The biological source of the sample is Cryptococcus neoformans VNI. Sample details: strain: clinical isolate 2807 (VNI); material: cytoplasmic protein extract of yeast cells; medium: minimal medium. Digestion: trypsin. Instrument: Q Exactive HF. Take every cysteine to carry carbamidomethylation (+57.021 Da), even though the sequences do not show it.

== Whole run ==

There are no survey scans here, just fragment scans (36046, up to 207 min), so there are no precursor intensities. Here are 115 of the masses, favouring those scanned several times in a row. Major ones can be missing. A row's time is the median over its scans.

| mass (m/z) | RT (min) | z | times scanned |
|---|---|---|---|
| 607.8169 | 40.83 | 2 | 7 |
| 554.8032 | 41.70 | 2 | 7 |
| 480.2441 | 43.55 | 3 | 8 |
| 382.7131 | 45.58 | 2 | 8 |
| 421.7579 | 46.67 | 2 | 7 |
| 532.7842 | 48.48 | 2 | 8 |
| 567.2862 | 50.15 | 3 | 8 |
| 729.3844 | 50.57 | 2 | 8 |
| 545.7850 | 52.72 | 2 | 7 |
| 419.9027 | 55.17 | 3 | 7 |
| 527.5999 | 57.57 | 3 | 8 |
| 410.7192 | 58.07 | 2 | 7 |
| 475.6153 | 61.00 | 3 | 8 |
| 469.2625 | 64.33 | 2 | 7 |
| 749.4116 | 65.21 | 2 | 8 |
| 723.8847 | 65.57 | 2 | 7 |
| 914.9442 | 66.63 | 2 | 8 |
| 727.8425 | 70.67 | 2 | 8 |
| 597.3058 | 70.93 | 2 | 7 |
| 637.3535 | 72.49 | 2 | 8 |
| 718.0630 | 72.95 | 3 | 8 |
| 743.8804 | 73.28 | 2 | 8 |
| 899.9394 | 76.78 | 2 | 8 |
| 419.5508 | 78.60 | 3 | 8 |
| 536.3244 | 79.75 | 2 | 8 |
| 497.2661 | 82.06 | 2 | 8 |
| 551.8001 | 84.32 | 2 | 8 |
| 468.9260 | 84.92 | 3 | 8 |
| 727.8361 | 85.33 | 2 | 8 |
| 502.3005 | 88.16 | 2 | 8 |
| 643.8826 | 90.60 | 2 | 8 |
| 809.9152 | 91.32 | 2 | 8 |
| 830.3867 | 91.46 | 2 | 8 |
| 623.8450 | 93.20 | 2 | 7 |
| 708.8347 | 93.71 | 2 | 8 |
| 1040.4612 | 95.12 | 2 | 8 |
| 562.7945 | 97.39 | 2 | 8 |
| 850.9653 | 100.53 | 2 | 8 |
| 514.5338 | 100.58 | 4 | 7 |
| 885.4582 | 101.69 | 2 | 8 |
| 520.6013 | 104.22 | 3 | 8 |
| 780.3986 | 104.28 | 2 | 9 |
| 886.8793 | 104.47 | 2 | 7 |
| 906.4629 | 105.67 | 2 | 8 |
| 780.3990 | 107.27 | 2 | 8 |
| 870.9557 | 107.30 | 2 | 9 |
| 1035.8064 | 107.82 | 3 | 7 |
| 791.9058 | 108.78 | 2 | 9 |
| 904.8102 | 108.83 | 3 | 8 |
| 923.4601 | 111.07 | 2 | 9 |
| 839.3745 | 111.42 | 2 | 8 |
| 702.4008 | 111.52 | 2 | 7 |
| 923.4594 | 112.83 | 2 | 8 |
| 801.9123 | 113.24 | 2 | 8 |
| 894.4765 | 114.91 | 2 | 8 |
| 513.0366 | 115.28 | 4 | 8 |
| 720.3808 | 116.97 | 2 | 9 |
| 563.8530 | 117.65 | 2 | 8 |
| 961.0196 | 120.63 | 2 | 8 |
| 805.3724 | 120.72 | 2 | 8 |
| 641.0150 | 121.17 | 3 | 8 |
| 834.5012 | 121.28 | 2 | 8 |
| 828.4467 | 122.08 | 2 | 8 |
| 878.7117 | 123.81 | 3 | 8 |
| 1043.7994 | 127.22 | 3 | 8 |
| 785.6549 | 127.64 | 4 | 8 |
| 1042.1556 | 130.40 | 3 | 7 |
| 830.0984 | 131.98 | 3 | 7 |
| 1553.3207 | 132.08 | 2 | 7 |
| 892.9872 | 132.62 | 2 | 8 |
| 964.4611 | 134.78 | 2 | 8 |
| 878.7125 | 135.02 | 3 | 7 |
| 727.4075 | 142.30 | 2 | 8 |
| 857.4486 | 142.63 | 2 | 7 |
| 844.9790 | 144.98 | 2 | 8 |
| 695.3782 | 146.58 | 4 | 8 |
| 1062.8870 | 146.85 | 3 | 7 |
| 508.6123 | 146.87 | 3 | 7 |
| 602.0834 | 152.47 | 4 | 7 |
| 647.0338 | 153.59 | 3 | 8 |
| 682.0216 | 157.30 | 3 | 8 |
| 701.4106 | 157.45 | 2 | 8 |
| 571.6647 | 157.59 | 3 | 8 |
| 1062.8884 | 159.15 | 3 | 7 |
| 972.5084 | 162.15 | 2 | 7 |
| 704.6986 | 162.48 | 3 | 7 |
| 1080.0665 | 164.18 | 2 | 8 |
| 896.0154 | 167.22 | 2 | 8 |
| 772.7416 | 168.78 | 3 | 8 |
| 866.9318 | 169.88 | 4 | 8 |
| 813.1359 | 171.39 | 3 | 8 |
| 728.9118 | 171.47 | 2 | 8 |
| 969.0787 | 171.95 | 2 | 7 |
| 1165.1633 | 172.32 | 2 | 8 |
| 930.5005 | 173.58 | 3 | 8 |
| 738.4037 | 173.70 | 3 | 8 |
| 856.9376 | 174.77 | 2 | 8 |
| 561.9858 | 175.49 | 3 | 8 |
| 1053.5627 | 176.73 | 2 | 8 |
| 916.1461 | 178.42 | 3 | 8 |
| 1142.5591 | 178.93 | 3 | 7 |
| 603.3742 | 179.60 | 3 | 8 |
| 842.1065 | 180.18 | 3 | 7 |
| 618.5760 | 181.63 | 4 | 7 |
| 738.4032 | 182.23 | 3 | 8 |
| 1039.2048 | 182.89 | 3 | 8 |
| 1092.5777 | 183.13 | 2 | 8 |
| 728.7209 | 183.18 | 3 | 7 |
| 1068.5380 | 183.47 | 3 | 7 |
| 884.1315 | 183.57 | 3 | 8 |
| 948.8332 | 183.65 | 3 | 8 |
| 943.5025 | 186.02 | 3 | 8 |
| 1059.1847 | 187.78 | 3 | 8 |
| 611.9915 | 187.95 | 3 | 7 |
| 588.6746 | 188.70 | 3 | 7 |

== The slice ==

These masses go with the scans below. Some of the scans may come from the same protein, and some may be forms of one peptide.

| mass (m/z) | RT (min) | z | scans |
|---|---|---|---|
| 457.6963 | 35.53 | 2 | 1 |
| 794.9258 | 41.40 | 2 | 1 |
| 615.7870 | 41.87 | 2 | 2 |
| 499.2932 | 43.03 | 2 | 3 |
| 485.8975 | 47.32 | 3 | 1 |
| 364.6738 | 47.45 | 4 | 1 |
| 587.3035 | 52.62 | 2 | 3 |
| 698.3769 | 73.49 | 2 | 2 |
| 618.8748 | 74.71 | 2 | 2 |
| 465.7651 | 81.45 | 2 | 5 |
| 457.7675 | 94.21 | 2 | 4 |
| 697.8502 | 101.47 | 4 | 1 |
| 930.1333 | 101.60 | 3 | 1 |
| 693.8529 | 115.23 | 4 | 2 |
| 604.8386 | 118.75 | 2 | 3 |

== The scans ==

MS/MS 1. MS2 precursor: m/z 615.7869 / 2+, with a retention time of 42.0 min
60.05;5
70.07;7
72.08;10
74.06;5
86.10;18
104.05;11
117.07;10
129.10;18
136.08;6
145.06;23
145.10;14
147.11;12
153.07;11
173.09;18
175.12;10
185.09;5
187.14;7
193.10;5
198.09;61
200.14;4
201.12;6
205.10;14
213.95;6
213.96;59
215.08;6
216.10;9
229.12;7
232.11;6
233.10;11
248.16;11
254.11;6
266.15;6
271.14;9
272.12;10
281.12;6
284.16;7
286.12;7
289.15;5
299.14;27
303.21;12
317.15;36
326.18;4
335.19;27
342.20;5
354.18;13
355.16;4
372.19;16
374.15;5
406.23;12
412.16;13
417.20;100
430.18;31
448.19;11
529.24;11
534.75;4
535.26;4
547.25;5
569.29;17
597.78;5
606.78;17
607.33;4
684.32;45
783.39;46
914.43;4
Putative peptide: GSATMVDYASTK 0.99
Protein: Oxidoreductase (CNAG_01102, J9VR10)
Fragment annotation:
60.05 → S immonium
72.08 → V immonium
74.06 → T immonium
104.05 → M immonium
117.07 → a2
129.10 → y1-H2O
136.08 → Y immonium
145.06 → b2
145.10 → int(AT-CO)
147.11 → y1
173.09 → int(AT)
198.09 → b3-H2O
205.10 → int(TM-CO)
215.08 → int(TM-H2O)
216.10 → b3
233.10 → int(TM)
248.16 → y2
289.15 → a4
299.14 → b4-H2O
317.15 → b4
335.19 → y3
406.23 → y4
430.18 → b5-H2O
448.19 → b5
529.24 → b6-H2O
534.75 → y10-H2O^2
535.26 → y10-H2O^2+i
547.25 → b6
569.29 → y5
606.78 → p-H2O^2
684.32 → y6
783.39 → y7
914.43 → y8

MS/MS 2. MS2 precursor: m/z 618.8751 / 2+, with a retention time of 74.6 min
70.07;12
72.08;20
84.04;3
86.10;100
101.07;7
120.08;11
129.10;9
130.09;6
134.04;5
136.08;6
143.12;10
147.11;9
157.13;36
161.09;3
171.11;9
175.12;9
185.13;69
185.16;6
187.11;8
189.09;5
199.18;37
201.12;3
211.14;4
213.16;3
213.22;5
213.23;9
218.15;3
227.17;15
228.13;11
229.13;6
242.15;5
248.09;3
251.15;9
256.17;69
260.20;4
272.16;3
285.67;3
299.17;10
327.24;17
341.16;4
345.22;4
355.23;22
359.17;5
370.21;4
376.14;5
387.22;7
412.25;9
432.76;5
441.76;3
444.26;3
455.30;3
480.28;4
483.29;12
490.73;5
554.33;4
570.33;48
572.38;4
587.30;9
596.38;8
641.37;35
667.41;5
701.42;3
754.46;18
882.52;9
Putative peptide: ALAVQLAPQGIR 0.99
Protein: Oxidoreductase (CNAG_01102, J9VR10)
Fragment annotation:
70.07 → P immonium
72.08 → V immonium
84.04 → Q-NH3 immonium
86.10 → L/I immonium
101.07 → Q immonium
143.12 → int(AV-CO)
157.13 → a2
171.11 → int(AV)
175.12 → y1
185.13 → b2
228.13 → int(VQ)
242.15 → int(QL)
256.17 → b3
299.17 → int(AVQ)
327.24 → a4
345.22 → y3
355.23 → b4
412.25 → int(LAVQ)
441.76 → y8^2
455.30 → a5
483.29 → b5
570.33 → y5
596.38 → b6
641.37 → y6
667.41 → b7
754.46 → y7
882.52 → y8

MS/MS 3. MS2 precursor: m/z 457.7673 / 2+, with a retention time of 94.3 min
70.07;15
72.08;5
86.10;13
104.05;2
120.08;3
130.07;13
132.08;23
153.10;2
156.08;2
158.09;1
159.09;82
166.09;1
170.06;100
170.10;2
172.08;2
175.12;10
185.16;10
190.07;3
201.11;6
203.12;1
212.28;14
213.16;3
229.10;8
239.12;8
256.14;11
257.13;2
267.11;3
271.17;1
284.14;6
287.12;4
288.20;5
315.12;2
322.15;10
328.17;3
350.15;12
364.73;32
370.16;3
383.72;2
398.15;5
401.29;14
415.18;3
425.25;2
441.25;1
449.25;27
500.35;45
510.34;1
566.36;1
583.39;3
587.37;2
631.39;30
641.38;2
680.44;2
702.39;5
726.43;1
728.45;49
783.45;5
Putative peptide: WPMVILR 0.99
Protein: Phosphoketolase (CNAG_06923, J9VR37)
Fragment annotation:
70.07 → P immonium
72.08 → V immonium
86.10 → L/I immonium
104.05 → M immonium
158.09 → y1-NH3
159.09 → W immonium
175.12 → y1
185.16 → int(VI-CO)
201.11 → int(PM-CO)
213.16 → int(VI)
229.10 → int(PM)
256.14 → a2
271.17 → y2-NH3
284.14 → b2
288.20 → y2
328.17 → int(PMV)
364.73 → y6^2
401.29 → y3
415.18 → b3
441.25 → int(PMVI)
449.25 → p-NH3^2
500.35 → y4
631.39 → y5
728.45 → y6

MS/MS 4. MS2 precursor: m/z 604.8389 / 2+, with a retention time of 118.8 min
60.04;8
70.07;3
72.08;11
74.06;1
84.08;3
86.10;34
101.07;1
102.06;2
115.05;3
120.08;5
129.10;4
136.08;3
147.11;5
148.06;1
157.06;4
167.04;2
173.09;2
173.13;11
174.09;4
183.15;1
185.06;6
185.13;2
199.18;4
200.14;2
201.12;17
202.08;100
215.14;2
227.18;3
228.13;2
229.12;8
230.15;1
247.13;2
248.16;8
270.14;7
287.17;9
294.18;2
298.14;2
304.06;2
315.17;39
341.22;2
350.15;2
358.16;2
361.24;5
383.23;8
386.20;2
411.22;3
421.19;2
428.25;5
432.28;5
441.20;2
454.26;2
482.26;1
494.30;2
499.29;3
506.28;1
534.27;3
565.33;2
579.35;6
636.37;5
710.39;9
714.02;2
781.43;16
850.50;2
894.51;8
Putative peptide: SNILAMFALTK 0.99
Protein: Oxidoreductase (CNAG_01102, J9VR10)
Fragment annotation:
60.04 → a1
74.06 → T immonium
84.08 → K-NH3 immonium
86.10 → L/I immonium
120.08 → F immonium
129.10 → y1-H2O
147.11 → y1
174.09 → a2
185.06 → b2-NH3
185.13 → int(LA)
199.18 → int(IL-CO)
200.14 → int(NI-CO)
202.08 → b2
215.14 → int(LT)
227.18 → int(IL)
228.13 → int(NI)
230.15 → y2-H2O
248.16 → y2
287.17 → a3
298.14 → b3-NH3
315.17 → b3
341.22 → int(NIL)
350.15 → int(AMF)
361.24 → y3
411.22 → b4-NH3
421.19 → int(AMFA)
428.25 → b4
432.28 → y4
482.26 → b5-NH3
499.29 → b5
579.35 → y5
710.39 → y6
781.43 → y7
894.51 → y8

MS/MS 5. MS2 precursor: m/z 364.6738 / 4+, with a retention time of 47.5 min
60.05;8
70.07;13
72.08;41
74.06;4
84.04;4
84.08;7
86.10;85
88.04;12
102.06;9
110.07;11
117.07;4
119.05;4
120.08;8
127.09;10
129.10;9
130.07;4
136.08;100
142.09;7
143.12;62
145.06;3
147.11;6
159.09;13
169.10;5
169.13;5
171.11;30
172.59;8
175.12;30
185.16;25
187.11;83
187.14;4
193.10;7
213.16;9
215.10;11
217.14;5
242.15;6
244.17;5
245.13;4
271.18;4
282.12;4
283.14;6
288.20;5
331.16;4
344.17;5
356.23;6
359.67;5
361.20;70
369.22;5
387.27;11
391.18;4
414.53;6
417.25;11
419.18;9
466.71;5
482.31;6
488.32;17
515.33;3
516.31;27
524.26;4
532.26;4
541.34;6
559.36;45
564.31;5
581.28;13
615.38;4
Putative peptide: DVSGHHLEGYWR 0.90
Protein: Phosphoketolase (CNAG_06923, J9VR37)
Fragment annotation:
60.05 → S immonium
72.08 → V immonium
84.04 → E-H2O immonium
86.10 → L/I immonium
88.04 → a1
102.06 → E immonium
110.07 → H immonium
117.07 → int(SG-CO)
136.08 → Y immonium
145.06 → int(SG)
159.09 → W immonium
172.59 → y2-NH3^2
175.12 → y1
187.11 → a2
215.10 → b2
282.12 → int(SGH)
344.17 → y2-NH3
361.20 → y2
414.53 → y10^3
419.18 → int(SGHH)
466.71 → b9^2
524.26 → y3
581.28 → y4

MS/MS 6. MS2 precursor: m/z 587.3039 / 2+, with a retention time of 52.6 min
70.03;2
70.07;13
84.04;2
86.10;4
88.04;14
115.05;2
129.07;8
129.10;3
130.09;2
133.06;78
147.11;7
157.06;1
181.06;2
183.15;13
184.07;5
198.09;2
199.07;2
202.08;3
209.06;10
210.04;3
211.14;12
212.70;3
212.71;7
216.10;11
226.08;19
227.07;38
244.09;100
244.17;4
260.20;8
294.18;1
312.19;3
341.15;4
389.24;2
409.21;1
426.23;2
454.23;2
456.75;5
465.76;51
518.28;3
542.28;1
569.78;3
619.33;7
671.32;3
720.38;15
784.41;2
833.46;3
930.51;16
Putative peptide: DQPLTTEELK 0.99
Protein: Phosphoketolase (CNAG_06923, J9VR37)
Fragment annotation:
70.07 → P immonium
84.04 → E-H2O immonium
86.10 → L/I immonium
88.04 → a1
129.10 → y1-H2O
130.09 → y1-NH3
147.11 → y1
183.15 → int(PL-CO)
211.14 → int(PL)
216.10 → a2
226.08 → b2-H2O
227.07 → b2-NH3
244.09 → b2
260.20 → y2
294.18 → int(PLT-H2O)
312.19 → int(PLT)
341.15 → b3
389.24 → y3
426.23 → a4
454.23 → b4
456.75 → y8-H2O^2
465.76 → y8^2
518.28 → y4
542.28 → int(PLTTE)
619.33 → y5
671.32 → int(PLTTEE)
720.38 → y6
833.46 → y7
930.51 → y8

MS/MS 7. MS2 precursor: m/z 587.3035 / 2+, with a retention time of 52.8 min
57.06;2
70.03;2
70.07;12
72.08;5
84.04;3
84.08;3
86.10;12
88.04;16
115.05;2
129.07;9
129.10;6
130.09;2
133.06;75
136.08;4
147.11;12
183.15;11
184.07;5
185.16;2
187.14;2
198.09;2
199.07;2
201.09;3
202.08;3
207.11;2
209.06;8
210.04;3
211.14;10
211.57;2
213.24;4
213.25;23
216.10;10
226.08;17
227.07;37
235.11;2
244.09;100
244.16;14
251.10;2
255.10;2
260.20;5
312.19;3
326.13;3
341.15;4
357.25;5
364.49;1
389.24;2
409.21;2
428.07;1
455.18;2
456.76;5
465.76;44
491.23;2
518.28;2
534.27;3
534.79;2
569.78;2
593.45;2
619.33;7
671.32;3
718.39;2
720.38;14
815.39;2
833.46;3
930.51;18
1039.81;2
Same precursor as scan 6 and at about the same time. The peaks in common include that scan's y2, y3, y4, y5, y6, y7, y8 and y8^2.
Putative peptide: DQPLTTEELK 0.99
Protein: Phosphoketolase (CNAG_06923, J9VR37)
Fragment annotation:
70.07 → P immonium
84.04 → E-H2O immonium
84.08 → K-NH3 immonium
86.10 → L/I immonium
88.04 → a1
129.10 → y1-H2O
130.09 → y1-NH3
147.11 → y1
183.15 → int(PL-CO)
211.14 → int(PL)
216.10 → a2
226.08 → b2-H2O
227.07 → b2-NH3
244.09 → b2
260.20 → y2
312.19 → int(PLT)
341.15 → b3
389.24 → y3
456.76 → y8-H2O^2
465.76 → y8^2
518.28 → y4
619.33 → y5
671.32 → int(PLTTEE)
720.38 → y6
833.46 → y7
930.51 → y8

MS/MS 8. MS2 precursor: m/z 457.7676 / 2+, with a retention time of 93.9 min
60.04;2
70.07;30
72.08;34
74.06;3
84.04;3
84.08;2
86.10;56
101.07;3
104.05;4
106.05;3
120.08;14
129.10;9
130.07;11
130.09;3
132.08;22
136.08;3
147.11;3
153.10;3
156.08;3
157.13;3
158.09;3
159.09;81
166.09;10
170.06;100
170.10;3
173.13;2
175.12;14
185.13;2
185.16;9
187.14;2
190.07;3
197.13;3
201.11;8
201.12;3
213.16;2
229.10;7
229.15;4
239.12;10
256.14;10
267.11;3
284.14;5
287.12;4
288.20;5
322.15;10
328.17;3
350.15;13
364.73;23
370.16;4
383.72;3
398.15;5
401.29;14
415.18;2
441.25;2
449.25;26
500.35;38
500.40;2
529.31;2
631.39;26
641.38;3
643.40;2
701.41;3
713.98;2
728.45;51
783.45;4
Same precursor as scan 3 and at about the same time. Shared peaks include scan 3's b3, y1, y2, y3, y4, y5, y6 and y6^2.
Putative peptide: WPMVILR 0.99
Protein: Phosphoketolase (CNAG_06923, J9VR37)
Fragment annotation:
70.07 → P immonium
72.08 → V immonium
86.10 → L/I immonium
104.05 → M immonium
158.09 → y1-NH3
159.09 → W immonium
175.12 → y1
185.16 → int(VI-CO)
201.11 → int(PM-CO)
213.16 → int(VI)
229.10 → int(PM)
256.14 → a2
284.14 → b2
288.20 → y2
328.17 → int(PMV)
364.73 → y6^2
401.29 → y3
415.18 → b3
441.25 → int(PMVI)
449.25 → p-NH3^2
500.35 → y4
631.39 → y5
728.45 → y6

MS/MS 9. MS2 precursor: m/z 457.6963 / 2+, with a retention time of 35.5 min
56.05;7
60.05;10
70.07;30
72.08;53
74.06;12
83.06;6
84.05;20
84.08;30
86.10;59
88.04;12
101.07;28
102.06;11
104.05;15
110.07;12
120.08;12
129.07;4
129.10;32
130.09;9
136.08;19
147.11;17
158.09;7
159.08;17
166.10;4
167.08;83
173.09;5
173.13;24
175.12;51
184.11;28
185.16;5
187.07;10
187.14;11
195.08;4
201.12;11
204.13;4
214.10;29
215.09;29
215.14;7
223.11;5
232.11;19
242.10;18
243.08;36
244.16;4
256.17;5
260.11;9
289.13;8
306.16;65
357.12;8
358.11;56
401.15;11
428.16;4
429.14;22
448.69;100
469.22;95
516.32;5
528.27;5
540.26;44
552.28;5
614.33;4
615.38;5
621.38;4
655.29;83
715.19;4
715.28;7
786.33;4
Putative peptide: QMDAYMR 0.99
Protein: Phosphoketolase (CNAG_06923, J9VR37)
Fragment annotation:
84.05 → Q-NH3 immonium
88.04 → D immonium
101.07 → a1
104.05 → M immonium
136.08 → Y immonium
158.09 → y1-NH3
159.08 → int(DA-CO)
175.12 → y1
187.07 → int(DA)
232.11 → a2
242.10 → b2-H2O
243.08 → b2-NH3
260.11 → b2
289.13 → y2-NH3
306.16 → y2
357.12 → b3-H2O
358.11 → b3-NH3
428.16 → b4-H2O
429.14 → b4-NH3
448.69 → p-H2O^2
469.22 → y3
540.26 → y4
655.29 → y5
786.33 → y6

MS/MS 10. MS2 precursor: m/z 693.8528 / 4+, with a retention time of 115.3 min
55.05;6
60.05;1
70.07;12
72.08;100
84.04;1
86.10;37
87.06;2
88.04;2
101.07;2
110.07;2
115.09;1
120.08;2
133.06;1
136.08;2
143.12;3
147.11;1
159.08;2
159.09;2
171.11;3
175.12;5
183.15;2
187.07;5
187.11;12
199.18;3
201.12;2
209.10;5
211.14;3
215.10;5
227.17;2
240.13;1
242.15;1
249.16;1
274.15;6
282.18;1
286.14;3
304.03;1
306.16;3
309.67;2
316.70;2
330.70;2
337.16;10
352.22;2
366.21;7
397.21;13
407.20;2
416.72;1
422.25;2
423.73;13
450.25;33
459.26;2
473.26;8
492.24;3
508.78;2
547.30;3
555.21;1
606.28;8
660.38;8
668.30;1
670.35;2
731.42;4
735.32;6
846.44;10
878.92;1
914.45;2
Putative peptide: AHQIPLADVASNSEHLQLLENWMR 0.99
Protein: Phosphoketolase (CNAG_06923, J9VR37)
Fragment annotation:
60.05 → S immonium
70.07 → P immonium
72.08 → V immonium
84.04 → E-H2O immonium
86.10 → L/I immonium
87.06 → N immonium
88.04 → D immonium
101.07 → Q immonium
110.07 → H immonium
143.12 → int(VA-CO)
159.08 → int(AS)
159.09 → W immonium
171.11 → int(VA)
175.12 → y1
183.15 → int(IP-CO)
187.07 → int(AD)
187.11 → int(DV-CO)
199.18 → int(LL-CO)
209.10 → b2
211.14 → int(IP)
215.10 → int(DV)
227.17 → int(LL)
242.15 → int(QI)
274.15 → b5^2
282.18 → int(PLA)
286.14 → int(ADV)
306.16 → y2
330.70 → b6^2
337.16 → b3
366.21 → b7^2
397.21 → int(PLAD)
422.25 → a4
423.73 → b8^2
450.25 → b4
473.26 → b9^2
492.24 → y3
508.78 → b10^2
547.30 → b5
606.28 → y4
660.38 → b6
670.35 → y10^2
731.42 → b7
735.32 → y5
846.44 → b8
878.92 → y14^2
914.45 → y15^2

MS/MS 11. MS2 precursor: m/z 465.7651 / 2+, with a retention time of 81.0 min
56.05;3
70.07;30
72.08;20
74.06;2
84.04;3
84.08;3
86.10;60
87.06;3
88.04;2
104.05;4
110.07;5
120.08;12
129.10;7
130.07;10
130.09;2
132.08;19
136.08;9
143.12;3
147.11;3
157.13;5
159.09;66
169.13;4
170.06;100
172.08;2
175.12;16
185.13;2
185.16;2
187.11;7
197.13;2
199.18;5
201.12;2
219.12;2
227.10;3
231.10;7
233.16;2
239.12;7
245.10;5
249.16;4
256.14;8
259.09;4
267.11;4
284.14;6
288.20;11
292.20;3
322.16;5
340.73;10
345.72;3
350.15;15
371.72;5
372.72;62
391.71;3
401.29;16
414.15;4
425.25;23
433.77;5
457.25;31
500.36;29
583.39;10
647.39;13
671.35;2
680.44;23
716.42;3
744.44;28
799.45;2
Against scan 8, this peptide measures about 16.00 Da heavier. Shared peaks include scan 8's b2, y1, y2, y3 and y4. Moved by the same mass, divided by the ion's charge: scan 8's y5 to 647.39, y6 to 744.44, y6^2 to 372.72.
Putative peptide: WPM[+15.9949]VILR 0.99
Protein: Phosphoketolase (CNAG_06923, J9VR37)
Fragment annotation:
70.07 → P immonium
72.08 → V immonium
86.10 → L/I immonium
104.05 → M immonium
159.09 → W immonium
175.12 → y1
245.10 → int(PM[+15.9949])
256.14 → a2
284.14 → b2
288.20 → y2
340.73 → y6-CH4SO^2
372.72 → y6^2
401.29 → y3
433.77 → p-CH4SO^2
457.25 → p-NH3^2
500.36 → y4
583.39 → y5-CH4SO
647.39 → y5
680.44 → y6-CH4SO
744.44 → y6

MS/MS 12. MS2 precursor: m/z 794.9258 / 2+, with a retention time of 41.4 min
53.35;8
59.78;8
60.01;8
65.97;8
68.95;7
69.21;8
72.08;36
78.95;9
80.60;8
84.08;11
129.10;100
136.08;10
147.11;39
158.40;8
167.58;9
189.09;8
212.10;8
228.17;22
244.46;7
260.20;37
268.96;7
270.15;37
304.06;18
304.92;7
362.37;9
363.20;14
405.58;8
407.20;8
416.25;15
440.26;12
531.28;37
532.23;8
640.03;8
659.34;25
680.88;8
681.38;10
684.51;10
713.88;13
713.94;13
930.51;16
Compared with scan 6, the neutral mass is about 415.24 Da heavier. The peaks in common include that scan's y1, y2 and y8. Moved by the same mass: scan 6's b2 to 659.34 (b6 here).
Putative peptide: STVKDQPLTTEELK 0.90
Protein: Phosphoketolase (CNAG_06923, J9VR37)
Fragment annotation:
72.08 → V immonium
84.08 → K-NH3 immonium
129.10 → y1-H2O
147.11 → y1
189.09 → b2
260.20 → y2
270.15 → b3-H2O
416.25 → b4
531.28 → b5
659.34 → b6
930.51 → y8

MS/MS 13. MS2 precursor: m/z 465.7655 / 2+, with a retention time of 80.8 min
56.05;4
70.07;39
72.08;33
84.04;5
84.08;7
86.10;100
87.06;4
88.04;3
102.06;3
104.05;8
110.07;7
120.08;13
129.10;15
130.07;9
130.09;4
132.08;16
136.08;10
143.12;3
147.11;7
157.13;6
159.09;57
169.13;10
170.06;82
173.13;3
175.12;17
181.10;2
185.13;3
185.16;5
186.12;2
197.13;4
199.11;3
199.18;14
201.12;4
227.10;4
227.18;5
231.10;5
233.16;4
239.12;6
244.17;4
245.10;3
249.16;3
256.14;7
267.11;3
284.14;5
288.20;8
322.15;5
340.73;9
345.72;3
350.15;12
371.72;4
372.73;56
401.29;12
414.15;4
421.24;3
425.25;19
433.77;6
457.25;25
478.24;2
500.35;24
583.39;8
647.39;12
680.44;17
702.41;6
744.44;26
Same precursor as scan 11 and at about the same time. The peaks in common include scan 11's b2, y1, y2, y3, y4, y5, y6 and y6^2.
Putative peptide: WPM[+15.9949]VILR 0.99
Protein: Phosphoketolase (CNAG_06923, J9VR37)
Fragment annotation:
70.07 → P immonium
72.08 → V immonium
86.10 → L/I immonium
104.05 → M immonium
159.09 → W immonium
175.12 → y1
199.18 → int(IL-CO)
227.18 → int(IL)
245.10 → int(PM[+15.9949])
256.14 → a2
284.14 → b2
288.20 → y2
340.73 → y6-CH4SO^2
372.73 → y6^2
401.29 → y3
433.77 → p-CH4SO^2
457.25 → p-NH3^2
500.35 → y4
583.39 → y5-CH4SO
647.39 → y5
680.44 → y6-CH4SO
744.44 → y6

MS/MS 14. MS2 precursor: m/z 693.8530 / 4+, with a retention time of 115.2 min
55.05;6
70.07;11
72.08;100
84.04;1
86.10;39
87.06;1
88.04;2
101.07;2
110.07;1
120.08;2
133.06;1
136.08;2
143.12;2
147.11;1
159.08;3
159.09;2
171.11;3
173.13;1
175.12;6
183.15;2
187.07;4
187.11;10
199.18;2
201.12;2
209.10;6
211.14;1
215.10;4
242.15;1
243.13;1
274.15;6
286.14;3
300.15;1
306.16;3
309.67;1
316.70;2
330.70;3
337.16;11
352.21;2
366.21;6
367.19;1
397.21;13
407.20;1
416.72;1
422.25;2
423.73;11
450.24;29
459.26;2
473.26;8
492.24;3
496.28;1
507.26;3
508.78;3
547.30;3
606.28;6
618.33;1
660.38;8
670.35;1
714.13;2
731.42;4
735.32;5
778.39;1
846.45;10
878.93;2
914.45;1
The same precursor as scan 10 and at about the same time. Shared peaks include that scan's y1, y2, y3, y4, y5, y10^2, y14^2 and y15^2.
Putative peptide: AHQIPLADVASNSEHLQLLENWMR 0.99
Protein: Phosphoketolase (CNAG_06923, J9VR37)
Fragment annotation:
70.07 → P immonium
72.08 → V immonium
84.04 → E-H2O immonium
86.10 → L/I immonium
87.06 → N immonium
88.04 → D immonium
101.07 → Q immonium
110.07 → H immonium
143.12 → int(VA-CO)
159.08 → int(AS)
159.09 → W immonium
171.11 → int(VA)
175.12 → y1
183.15 → int(IP-CO)
187.07 → int(AD)
187.11 → int(DV-CO)
209.10 → b2
211.14 → int(IP)
215.10 → int(DV)
242.15 → int(QI)
243.13 → int(LE)
274.15 → b5^2
286.14 → int(ADV)
300.15 → int(LAD)
306.16 → y2
330.70 → b6^2
337.16 → b3
366.21 → b7^2
397.21 → int(PLAD)
422.25 → a4
423.73 → b8^2
450.24 → b4
473.26 → b9^2
492.24 → y3
496.28 → int(PLADV)
508.78 → b10^2
547.30 → b5
606.28 → y4
660.38 → b6
670.35 → y10^2
731.42 → b7
735.32 → y5
778.39 → y12^2
846.45 → b8
878.93 → y14^2
914.45 → y15^2

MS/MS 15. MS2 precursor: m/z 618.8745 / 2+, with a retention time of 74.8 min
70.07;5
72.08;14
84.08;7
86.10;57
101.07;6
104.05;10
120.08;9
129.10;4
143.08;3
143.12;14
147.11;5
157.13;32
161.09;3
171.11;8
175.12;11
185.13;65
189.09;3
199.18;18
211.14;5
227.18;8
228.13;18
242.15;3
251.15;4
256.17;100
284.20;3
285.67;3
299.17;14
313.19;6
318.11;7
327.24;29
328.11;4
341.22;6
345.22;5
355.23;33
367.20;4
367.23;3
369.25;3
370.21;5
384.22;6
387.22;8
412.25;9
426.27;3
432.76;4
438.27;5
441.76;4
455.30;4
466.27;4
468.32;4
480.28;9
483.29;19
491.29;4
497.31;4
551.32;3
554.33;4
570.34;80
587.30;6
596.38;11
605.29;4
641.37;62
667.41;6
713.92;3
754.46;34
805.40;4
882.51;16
Same precursor as scan 2 and at about the same time. Shared peaks include scan 2's b7, y1, y3, y5, y6, y7, y8 and y8^2.
Putative peptide: ALAVQLAPQGIR 0.99
Protein: Oxidoreductase (CNAG_01102, J9VR10)
Fragment annotation:
70.07 → P immonium
72.08 → V immonium
86.10 → L/I immonium
101.07 → Q immonium
143.12 → int(AV-CO)
157.13 → a2
171.11 → int(AV)
175.12 → y1
185.13 → b2
228.13 → int(VQ)
242.15 → int(QL)
256.17 → b3
284.20 → int(LAV)
299.17 → int(AVQ)
313.19 → int(QLA)
327.24 → a4
341.22 → int(VQL)
345.22 → y3
355.23 → b4
412.25 → int(LAVQ)
441.76 → y8^2
455.30 → a5
466.27 → b5-NH3
483.29 → b5
491.29 → y9^2
570.34 → y5
596.38 → b6
641.37 → y6
667.41 → b7
754.46 → y7
882.51 → y8

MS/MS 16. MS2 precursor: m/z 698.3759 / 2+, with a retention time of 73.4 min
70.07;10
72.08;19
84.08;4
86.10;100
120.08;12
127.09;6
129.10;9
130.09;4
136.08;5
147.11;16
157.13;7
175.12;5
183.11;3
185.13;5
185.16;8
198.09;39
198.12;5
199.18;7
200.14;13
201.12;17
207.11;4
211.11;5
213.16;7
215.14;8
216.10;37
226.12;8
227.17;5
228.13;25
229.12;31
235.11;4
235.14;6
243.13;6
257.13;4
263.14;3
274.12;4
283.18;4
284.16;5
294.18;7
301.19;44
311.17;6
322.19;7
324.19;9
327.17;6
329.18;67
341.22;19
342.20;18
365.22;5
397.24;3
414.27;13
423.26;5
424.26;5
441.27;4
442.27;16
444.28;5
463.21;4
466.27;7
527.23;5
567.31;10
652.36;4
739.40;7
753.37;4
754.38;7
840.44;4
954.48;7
Putative peptide: GSAIINTSSVTAFK 0.99
Protein: Oxidoreductase (CNAG_01102, J9VR10)
Fragment annotation:
72.08 → V immonium
84.08 → K-NH3 immonium
86.10 → L/I immonium
120.08 → F immonium
129.10 → y1-H2O
130.09 → y1-NH3
147.11 → y1
157.13 → int(AI-CO)
183.11 → int(VT-H2O)
185.13 → int(AI)
198.09 → b3-H2O
199.18 → int(II-CO)
200.14 → int(IN-CO)
201.12 → int(VT)
216.10 → b3
227.17 → int(II)
228.13 → int(IN)
294.18 → y2
301.19 → a4
311.17 → b4-H2O
329.18 → b4
341.22 → int(IIN)
365.22 → y3
414.27 → a5
424.26 → b5-H2O
442.27 → b5
466.27 → y4
652.36 → y6
739.40 → y7
840.44 → y8
954.48 → y9

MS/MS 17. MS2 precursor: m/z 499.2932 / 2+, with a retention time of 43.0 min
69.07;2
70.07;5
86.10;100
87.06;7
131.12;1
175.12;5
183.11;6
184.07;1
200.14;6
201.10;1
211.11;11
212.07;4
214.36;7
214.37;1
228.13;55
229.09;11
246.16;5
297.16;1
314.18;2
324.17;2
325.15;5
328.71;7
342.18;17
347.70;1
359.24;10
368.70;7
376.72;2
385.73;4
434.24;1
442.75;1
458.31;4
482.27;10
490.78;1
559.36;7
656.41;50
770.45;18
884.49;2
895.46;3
Putative peptide: INNPTVLAR 0.99
Protein: Phosphoketolase (CNAG_06923, J9VR37)
Fragment annotation:
70.07 → P immonium
86.10 → L/I immonium
87.06 → N immonium
175.12 → y1
200.14 → a2
201.10 → int(NN-CO)
211.11 → b2-NH3
228.13 → b2
229.09 → int(NN)
246.16 → y2
314.18 → a3
324.17 → b3-H2O
325.15 → b3-NH3
328.71 → y6^2
342.18 → b3
359.24 → y3
376.72 → y7-H2O^2
385.73 → y7^2
434.24 → y8-NH3^2
442.75 → y8^2
458.31 → y4
490.78 → p-NH3^2
559.36 → y5
656.41 → y6
770.45 → y7
884.49 → y8

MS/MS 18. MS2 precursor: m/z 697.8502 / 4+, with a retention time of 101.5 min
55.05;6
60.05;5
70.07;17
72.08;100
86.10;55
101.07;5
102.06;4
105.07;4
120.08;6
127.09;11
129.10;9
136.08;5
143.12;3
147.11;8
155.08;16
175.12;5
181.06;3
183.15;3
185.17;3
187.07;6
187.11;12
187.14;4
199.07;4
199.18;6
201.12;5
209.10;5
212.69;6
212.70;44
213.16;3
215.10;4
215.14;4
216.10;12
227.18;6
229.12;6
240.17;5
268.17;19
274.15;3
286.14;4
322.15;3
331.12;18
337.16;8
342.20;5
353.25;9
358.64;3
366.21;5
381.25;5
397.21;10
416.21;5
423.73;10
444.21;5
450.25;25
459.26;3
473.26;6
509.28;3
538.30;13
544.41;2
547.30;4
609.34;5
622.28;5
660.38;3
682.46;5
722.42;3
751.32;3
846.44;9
Relative to scan 14, this peptide measures about 15.99 Da heavier. Recurring here: that scan's b5, b5^2, b6, b7^2, b8, b8^2, b9^2 and y1. Moved by the same mass: that scan's y2 to 322.15, y4 to 622.28, y5 to 751.32.
Putative peptide: AHQIPLADVASNSEHLQLLENWM[+15.9949]R 0.99
Protein: Phosphoketolase (CNAG_06923, J9VR37)
Fragment annotation:
60.05 → S immonium
70.07 → P immonium
72.08 → V immonium
86.10 → L/I immonium
101.07 → Q immonium
102.06 → E immonium
175.12 → y1
187.07 → int(AD)
187.11 → int(DV-CO)
199.18 → int(LL-CO)
209.10 → b2
215.10 → int(DV)
227.18 → int(LL)
274.15 → b5^2
286.14 → int(ADV)
322.15 → y2
331.12 → int(NSE)
337.16 → b3
366.21 → b7^2
397.21 → int(PLAD)
423.73 → b8^2
450.25 → b4
473.26 → b9^2
547.30 → b5
622.28 → y4
660.38 → b6
751.32 → y5
846.44 → b8

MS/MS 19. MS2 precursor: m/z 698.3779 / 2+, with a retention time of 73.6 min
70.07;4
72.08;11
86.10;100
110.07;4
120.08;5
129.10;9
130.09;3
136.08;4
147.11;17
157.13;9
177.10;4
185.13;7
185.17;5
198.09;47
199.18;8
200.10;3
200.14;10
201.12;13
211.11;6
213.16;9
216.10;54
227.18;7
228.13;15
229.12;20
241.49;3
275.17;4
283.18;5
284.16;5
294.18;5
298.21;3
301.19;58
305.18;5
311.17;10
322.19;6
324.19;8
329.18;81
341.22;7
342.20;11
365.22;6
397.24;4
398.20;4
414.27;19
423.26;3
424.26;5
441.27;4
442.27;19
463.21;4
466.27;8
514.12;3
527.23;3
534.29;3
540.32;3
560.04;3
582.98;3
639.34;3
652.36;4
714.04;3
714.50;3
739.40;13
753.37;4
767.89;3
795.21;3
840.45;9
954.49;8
Same precursor as scan 16 and at about the same time. Shared peaks include that scan's y1, y2, y3, y4, y6, y7, y8 and y9.
Putative peptide: GSAIINTSSVTAFK 0.99
Protein: Oxidoreductase (CNAG_01102, J9VR10)
Fragment annotation:
72.08 → V immonium
86.10 → L/I immonium
120.08 → F immonium
129.10 → y1-H2O
130.09 → y1-NH3
147.11 → y1
157.13 → int(AI-CO)
185.13 → int(AI)
198.09 → b3-H2O
199.18 → int(II-CO)
200.14 → int(IN-CO)
201.12 → int(VT)
216.10 → b3
227.18 → int(II)
228.13 → int(IN)
294.18 → y2
298.21 → int(AII)
301.19 → a4
311.17 → b4-H2O
329.18 → b4
341.22 → int(IIN)
365.22 → y3
414.27 → a5
424.26 → b5-H2O
442.27 → b5
466.27 → y4
534.29 → y10^2
639.34 → b7-H2O
652.36 → y6
739.40 → y7
840.45 → y8
954.49 → y9
Apparently also in the isolation window: EVIVAQGVYESAK, 2+, precursor 696.87. Ions: b2 229.12, y3 305.18, b3 342.20, b4 441.27, y7 753.37

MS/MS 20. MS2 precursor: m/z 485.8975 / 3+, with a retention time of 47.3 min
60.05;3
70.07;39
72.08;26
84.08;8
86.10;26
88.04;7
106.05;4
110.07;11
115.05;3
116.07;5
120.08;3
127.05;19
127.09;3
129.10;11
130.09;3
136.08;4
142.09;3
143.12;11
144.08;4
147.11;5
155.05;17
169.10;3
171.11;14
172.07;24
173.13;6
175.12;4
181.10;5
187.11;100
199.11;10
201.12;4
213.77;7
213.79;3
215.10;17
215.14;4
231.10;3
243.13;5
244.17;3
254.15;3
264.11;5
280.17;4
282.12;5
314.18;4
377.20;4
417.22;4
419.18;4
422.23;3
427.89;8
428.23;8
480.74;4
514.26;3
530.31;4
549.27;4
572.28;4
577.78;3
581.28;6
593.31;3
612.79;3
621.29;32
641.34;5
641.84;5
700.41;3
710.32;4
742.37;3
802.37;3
Same neutral mass as scan 5, in a different charge state and at about the same time. The peaks in common include scan 5's b2, y1 and y4.
Putative peptide: DVSGHHLEGYWR 0.99
Protein: Phosphoketolase (CNAG_06923, J9VR37)
Fragment annotation:
60.05 → S immonium
72.08 → V immonium
86.10 → L/I immonium
88.04 → a1
110.07 → H immonium
136.08 → Y immonium
175.12 → y1
187.11 → a2
215.10 → b2
215.14 → int(LE-CO)
243.13 → int(LE)
264.11 → int(SGH-H2O)
282.12 → int(SGH)
419.18 → int(SGHH)
480.74 → y7^2
549.27 → y8^2
577.78 → y9^2
581.28 → y4
621.29 → y10^2
710.32 → y5

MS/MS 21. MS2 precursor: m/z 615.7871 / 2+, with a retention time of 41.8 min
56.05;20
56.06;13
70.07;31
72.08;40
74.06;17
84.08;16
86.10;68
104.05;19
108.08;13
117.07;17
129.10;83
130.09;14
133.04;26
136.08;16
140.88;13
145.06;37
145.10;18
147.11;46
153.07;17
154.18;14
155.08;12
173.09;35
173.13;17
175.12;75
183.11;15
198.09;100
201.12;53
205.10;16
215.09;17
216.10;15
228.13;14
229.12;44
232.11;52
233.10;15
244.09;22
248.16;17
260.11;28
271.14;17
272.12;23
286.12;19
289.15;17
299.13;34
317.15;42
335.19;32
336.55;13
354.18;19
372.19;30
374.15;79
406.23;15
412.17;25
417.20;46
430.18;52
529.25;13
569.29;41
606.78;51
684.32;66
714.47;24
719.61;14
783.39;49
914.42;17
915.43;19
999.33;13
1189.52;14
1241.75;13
The same precursor as scan 1 and at about the same time. Recurring here: that scan's y1, y2, y3, y4, y5, y6, y7 and y8.
Putative peptide: GSATMVDYASTK 0.99
Protein: Oxidoreductase (CNAG_01102, J9VR10)
Fragment annotation:
72.08 → V immonium
74.06 → T immonium
84.08 → K-NH3 immonium
104.05 → M immonium
117.07 → a2
129.10 → y1-H2O
130.09 → y1-NH3
136.08 → Y immonium
145.06 → b2
147.11 → y1
198.09 → b3-H2O
216.10 → b3
248.16 → y2
289.15 → a4
299.13 → b4-H2O
317.15 → b4
335.19 → y3
406.23 → y4
430.18 → b5-H2O
529.25 → b6-H2O
569.29 → y5
606.78 → p-H2O^2
684.32 → y6
783.39 → y7
914.42 → y8
915.43 → y8+i

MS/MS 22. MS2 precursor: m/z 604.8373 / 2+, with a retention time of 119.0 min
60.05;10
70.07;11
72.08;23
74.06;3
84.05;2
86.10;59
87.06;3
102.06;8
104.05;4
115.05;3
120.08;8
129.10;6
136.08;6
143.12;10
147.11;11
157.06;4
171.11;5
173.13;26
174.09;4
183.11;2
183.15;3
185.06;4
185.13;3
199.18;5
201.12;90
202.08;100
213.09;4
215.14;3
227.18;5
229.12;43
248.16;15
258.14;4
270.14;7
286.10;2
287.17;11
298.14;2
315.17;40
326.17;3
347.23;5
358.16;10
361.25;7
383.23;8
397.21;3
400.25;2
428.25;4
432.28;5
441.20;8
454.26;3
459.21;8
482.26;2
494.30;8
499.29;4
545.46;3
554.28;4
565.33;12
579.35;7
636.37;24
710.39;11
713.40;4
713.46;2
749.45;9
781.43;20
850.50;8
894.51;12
The same precursor as scan 4 and at about the same time. Recurring here: that scan's y1, y2, y3, y4, y5, y6, y7 and y8.
Putative peptide: SNILAMFALTK 0.99
Protein: Oxidoreductase (CNAG_01102, J9VR10)
Fragment annotation:
60.05 → a1
74.06 → T immonium
86.10 → L/I immonium
87.06 → N immonium
104.05 → M immonium
120.08 → F immonium
129.10 → y1-H2O
147.11 → y1
174.09 → a2
185.06 → b2-NH3
185.13 → int(LA)
199.18 → int(IL-CO)
202.08 → b2
215.14 → int(LT)
227.18 → int(IL)
248.16 → y2
287.17 → a3
298.14 → b3-NH3
315.17 → b3
361.25 → y3
400.25 → a4
428.25 → b4
432.28 → y4
482.26 → b5-NH3
499.29 → b5
579.35 → y5
710.39 → y6
781.43 → y7
894.51 → y8

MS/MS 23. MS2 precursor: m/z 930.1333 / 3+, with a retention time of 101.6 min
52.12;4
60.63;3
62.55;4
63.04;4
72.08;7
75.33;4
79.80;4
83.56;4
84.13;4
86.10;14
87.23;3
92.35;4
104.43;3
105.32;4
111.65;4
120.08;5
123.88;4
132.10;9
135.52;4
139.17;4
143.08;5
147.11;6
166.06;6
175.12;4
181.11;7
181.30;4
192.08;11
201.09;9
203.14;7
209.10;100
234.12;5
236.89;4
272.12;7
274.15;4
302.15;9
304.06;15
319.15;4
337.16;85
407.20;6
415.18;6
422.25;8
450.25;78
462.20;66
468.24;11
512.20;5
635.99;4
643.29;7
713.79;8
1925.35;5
The same neutral mass as scan 18, in a different charge state and at about the same time. The peaks in common include that scan's b2, b3, b4, b5^2 and y1.
Putative peptide: AHQIPLADVASNSEHLQLLENWM[+15.9949]R 0.60
Protein: Phosphoketolase (CNAG_06923, J9VR37), if the peptide is right
Fragment annotation:
72.08 → V immonium
86.10 → L/I immonium
175.12 → y1
181.11 → a2
209.10 → b2
274.15 → b5^2
319.15 → b3-H2O
337.16 → b3
422.25 → a4
450.25 → b4

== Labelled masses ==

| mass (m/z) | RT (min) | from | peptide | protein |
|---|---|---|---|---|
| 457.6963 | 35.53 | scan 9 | QMDAYMR | Phosphoketolase (J9VR37) |
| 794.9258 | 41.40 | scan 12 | STVKDQPLTTEELK | Phosphoketolase (J9VR37) |
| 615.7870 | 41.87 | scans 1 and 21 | GSATMVDYASTK | Oxidoreductase (J9VR10) |
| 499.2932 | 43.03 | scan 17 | INNPTVLAR | Phosphoketolase (J9VR37) |
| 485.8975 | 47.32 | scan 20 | DVSGHHLEGYWR | Phosphoketolase (J9VR37) |
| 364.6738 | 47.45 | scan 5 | DVSGHHLEGYWR | Phosphoketolase (J9VR37) |
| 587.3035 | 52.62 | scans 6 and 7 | DQPLTTEELK | Phosphoketolase (J9VR37) |
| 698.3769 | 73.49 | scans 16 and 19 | GSAIINTSSVTAFK | Oxidoreductase (J9VR10) |
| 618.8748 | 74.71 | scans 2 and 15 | ALAVQLAPQGIR | Oxidoreductase (J9VR10) |
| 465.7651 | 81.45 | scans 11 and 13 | WPM[+15.9949]VILR | Phosphoketolase (J9VR37) |
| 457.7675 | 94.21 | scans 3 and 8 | WPMVILR | Phosphoketolase (J9VR37) |
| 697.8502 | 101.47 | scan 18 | AHQIPLADVASNSEHLQLLENWM[+15.9949]R | Phosphoketolase (J9VR37) |
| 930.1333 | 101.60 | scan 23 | AHQIPLADVASNSEHLQLLENWM[+15.9949]R (uncertain) | Phosphoketolase (J9VR37), if the peptide is right |
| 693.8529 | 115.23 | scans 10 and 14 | AHQIPLADVASNSEHLQLLENWMR | Phosphoketolase (J9VR37) |
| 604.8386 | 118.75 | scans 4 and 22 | SNILAMFALTK | Oxidoreductase (J9VR10) |

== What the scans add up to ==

- Scans 1, 2, 4, 15, 16, 19, 21 and 22: 4 peptides of Oxidoreductase (CNAG_01102, J9VR10). These scans cover residues 206-216, 225-250 and 259-270 of its 342 residues.
- Scans 3, 5, 6, 7, 8, 9, 10, 11, 12, 13, 14, 17, 18 and 20: 7 peptides of Phosphoketolase (CNAG_06923, J9VR37). These scans cover residues 16-36, 225-233, 294-300 and 310-345 of its 834 residues. Scan 23 may belong here too.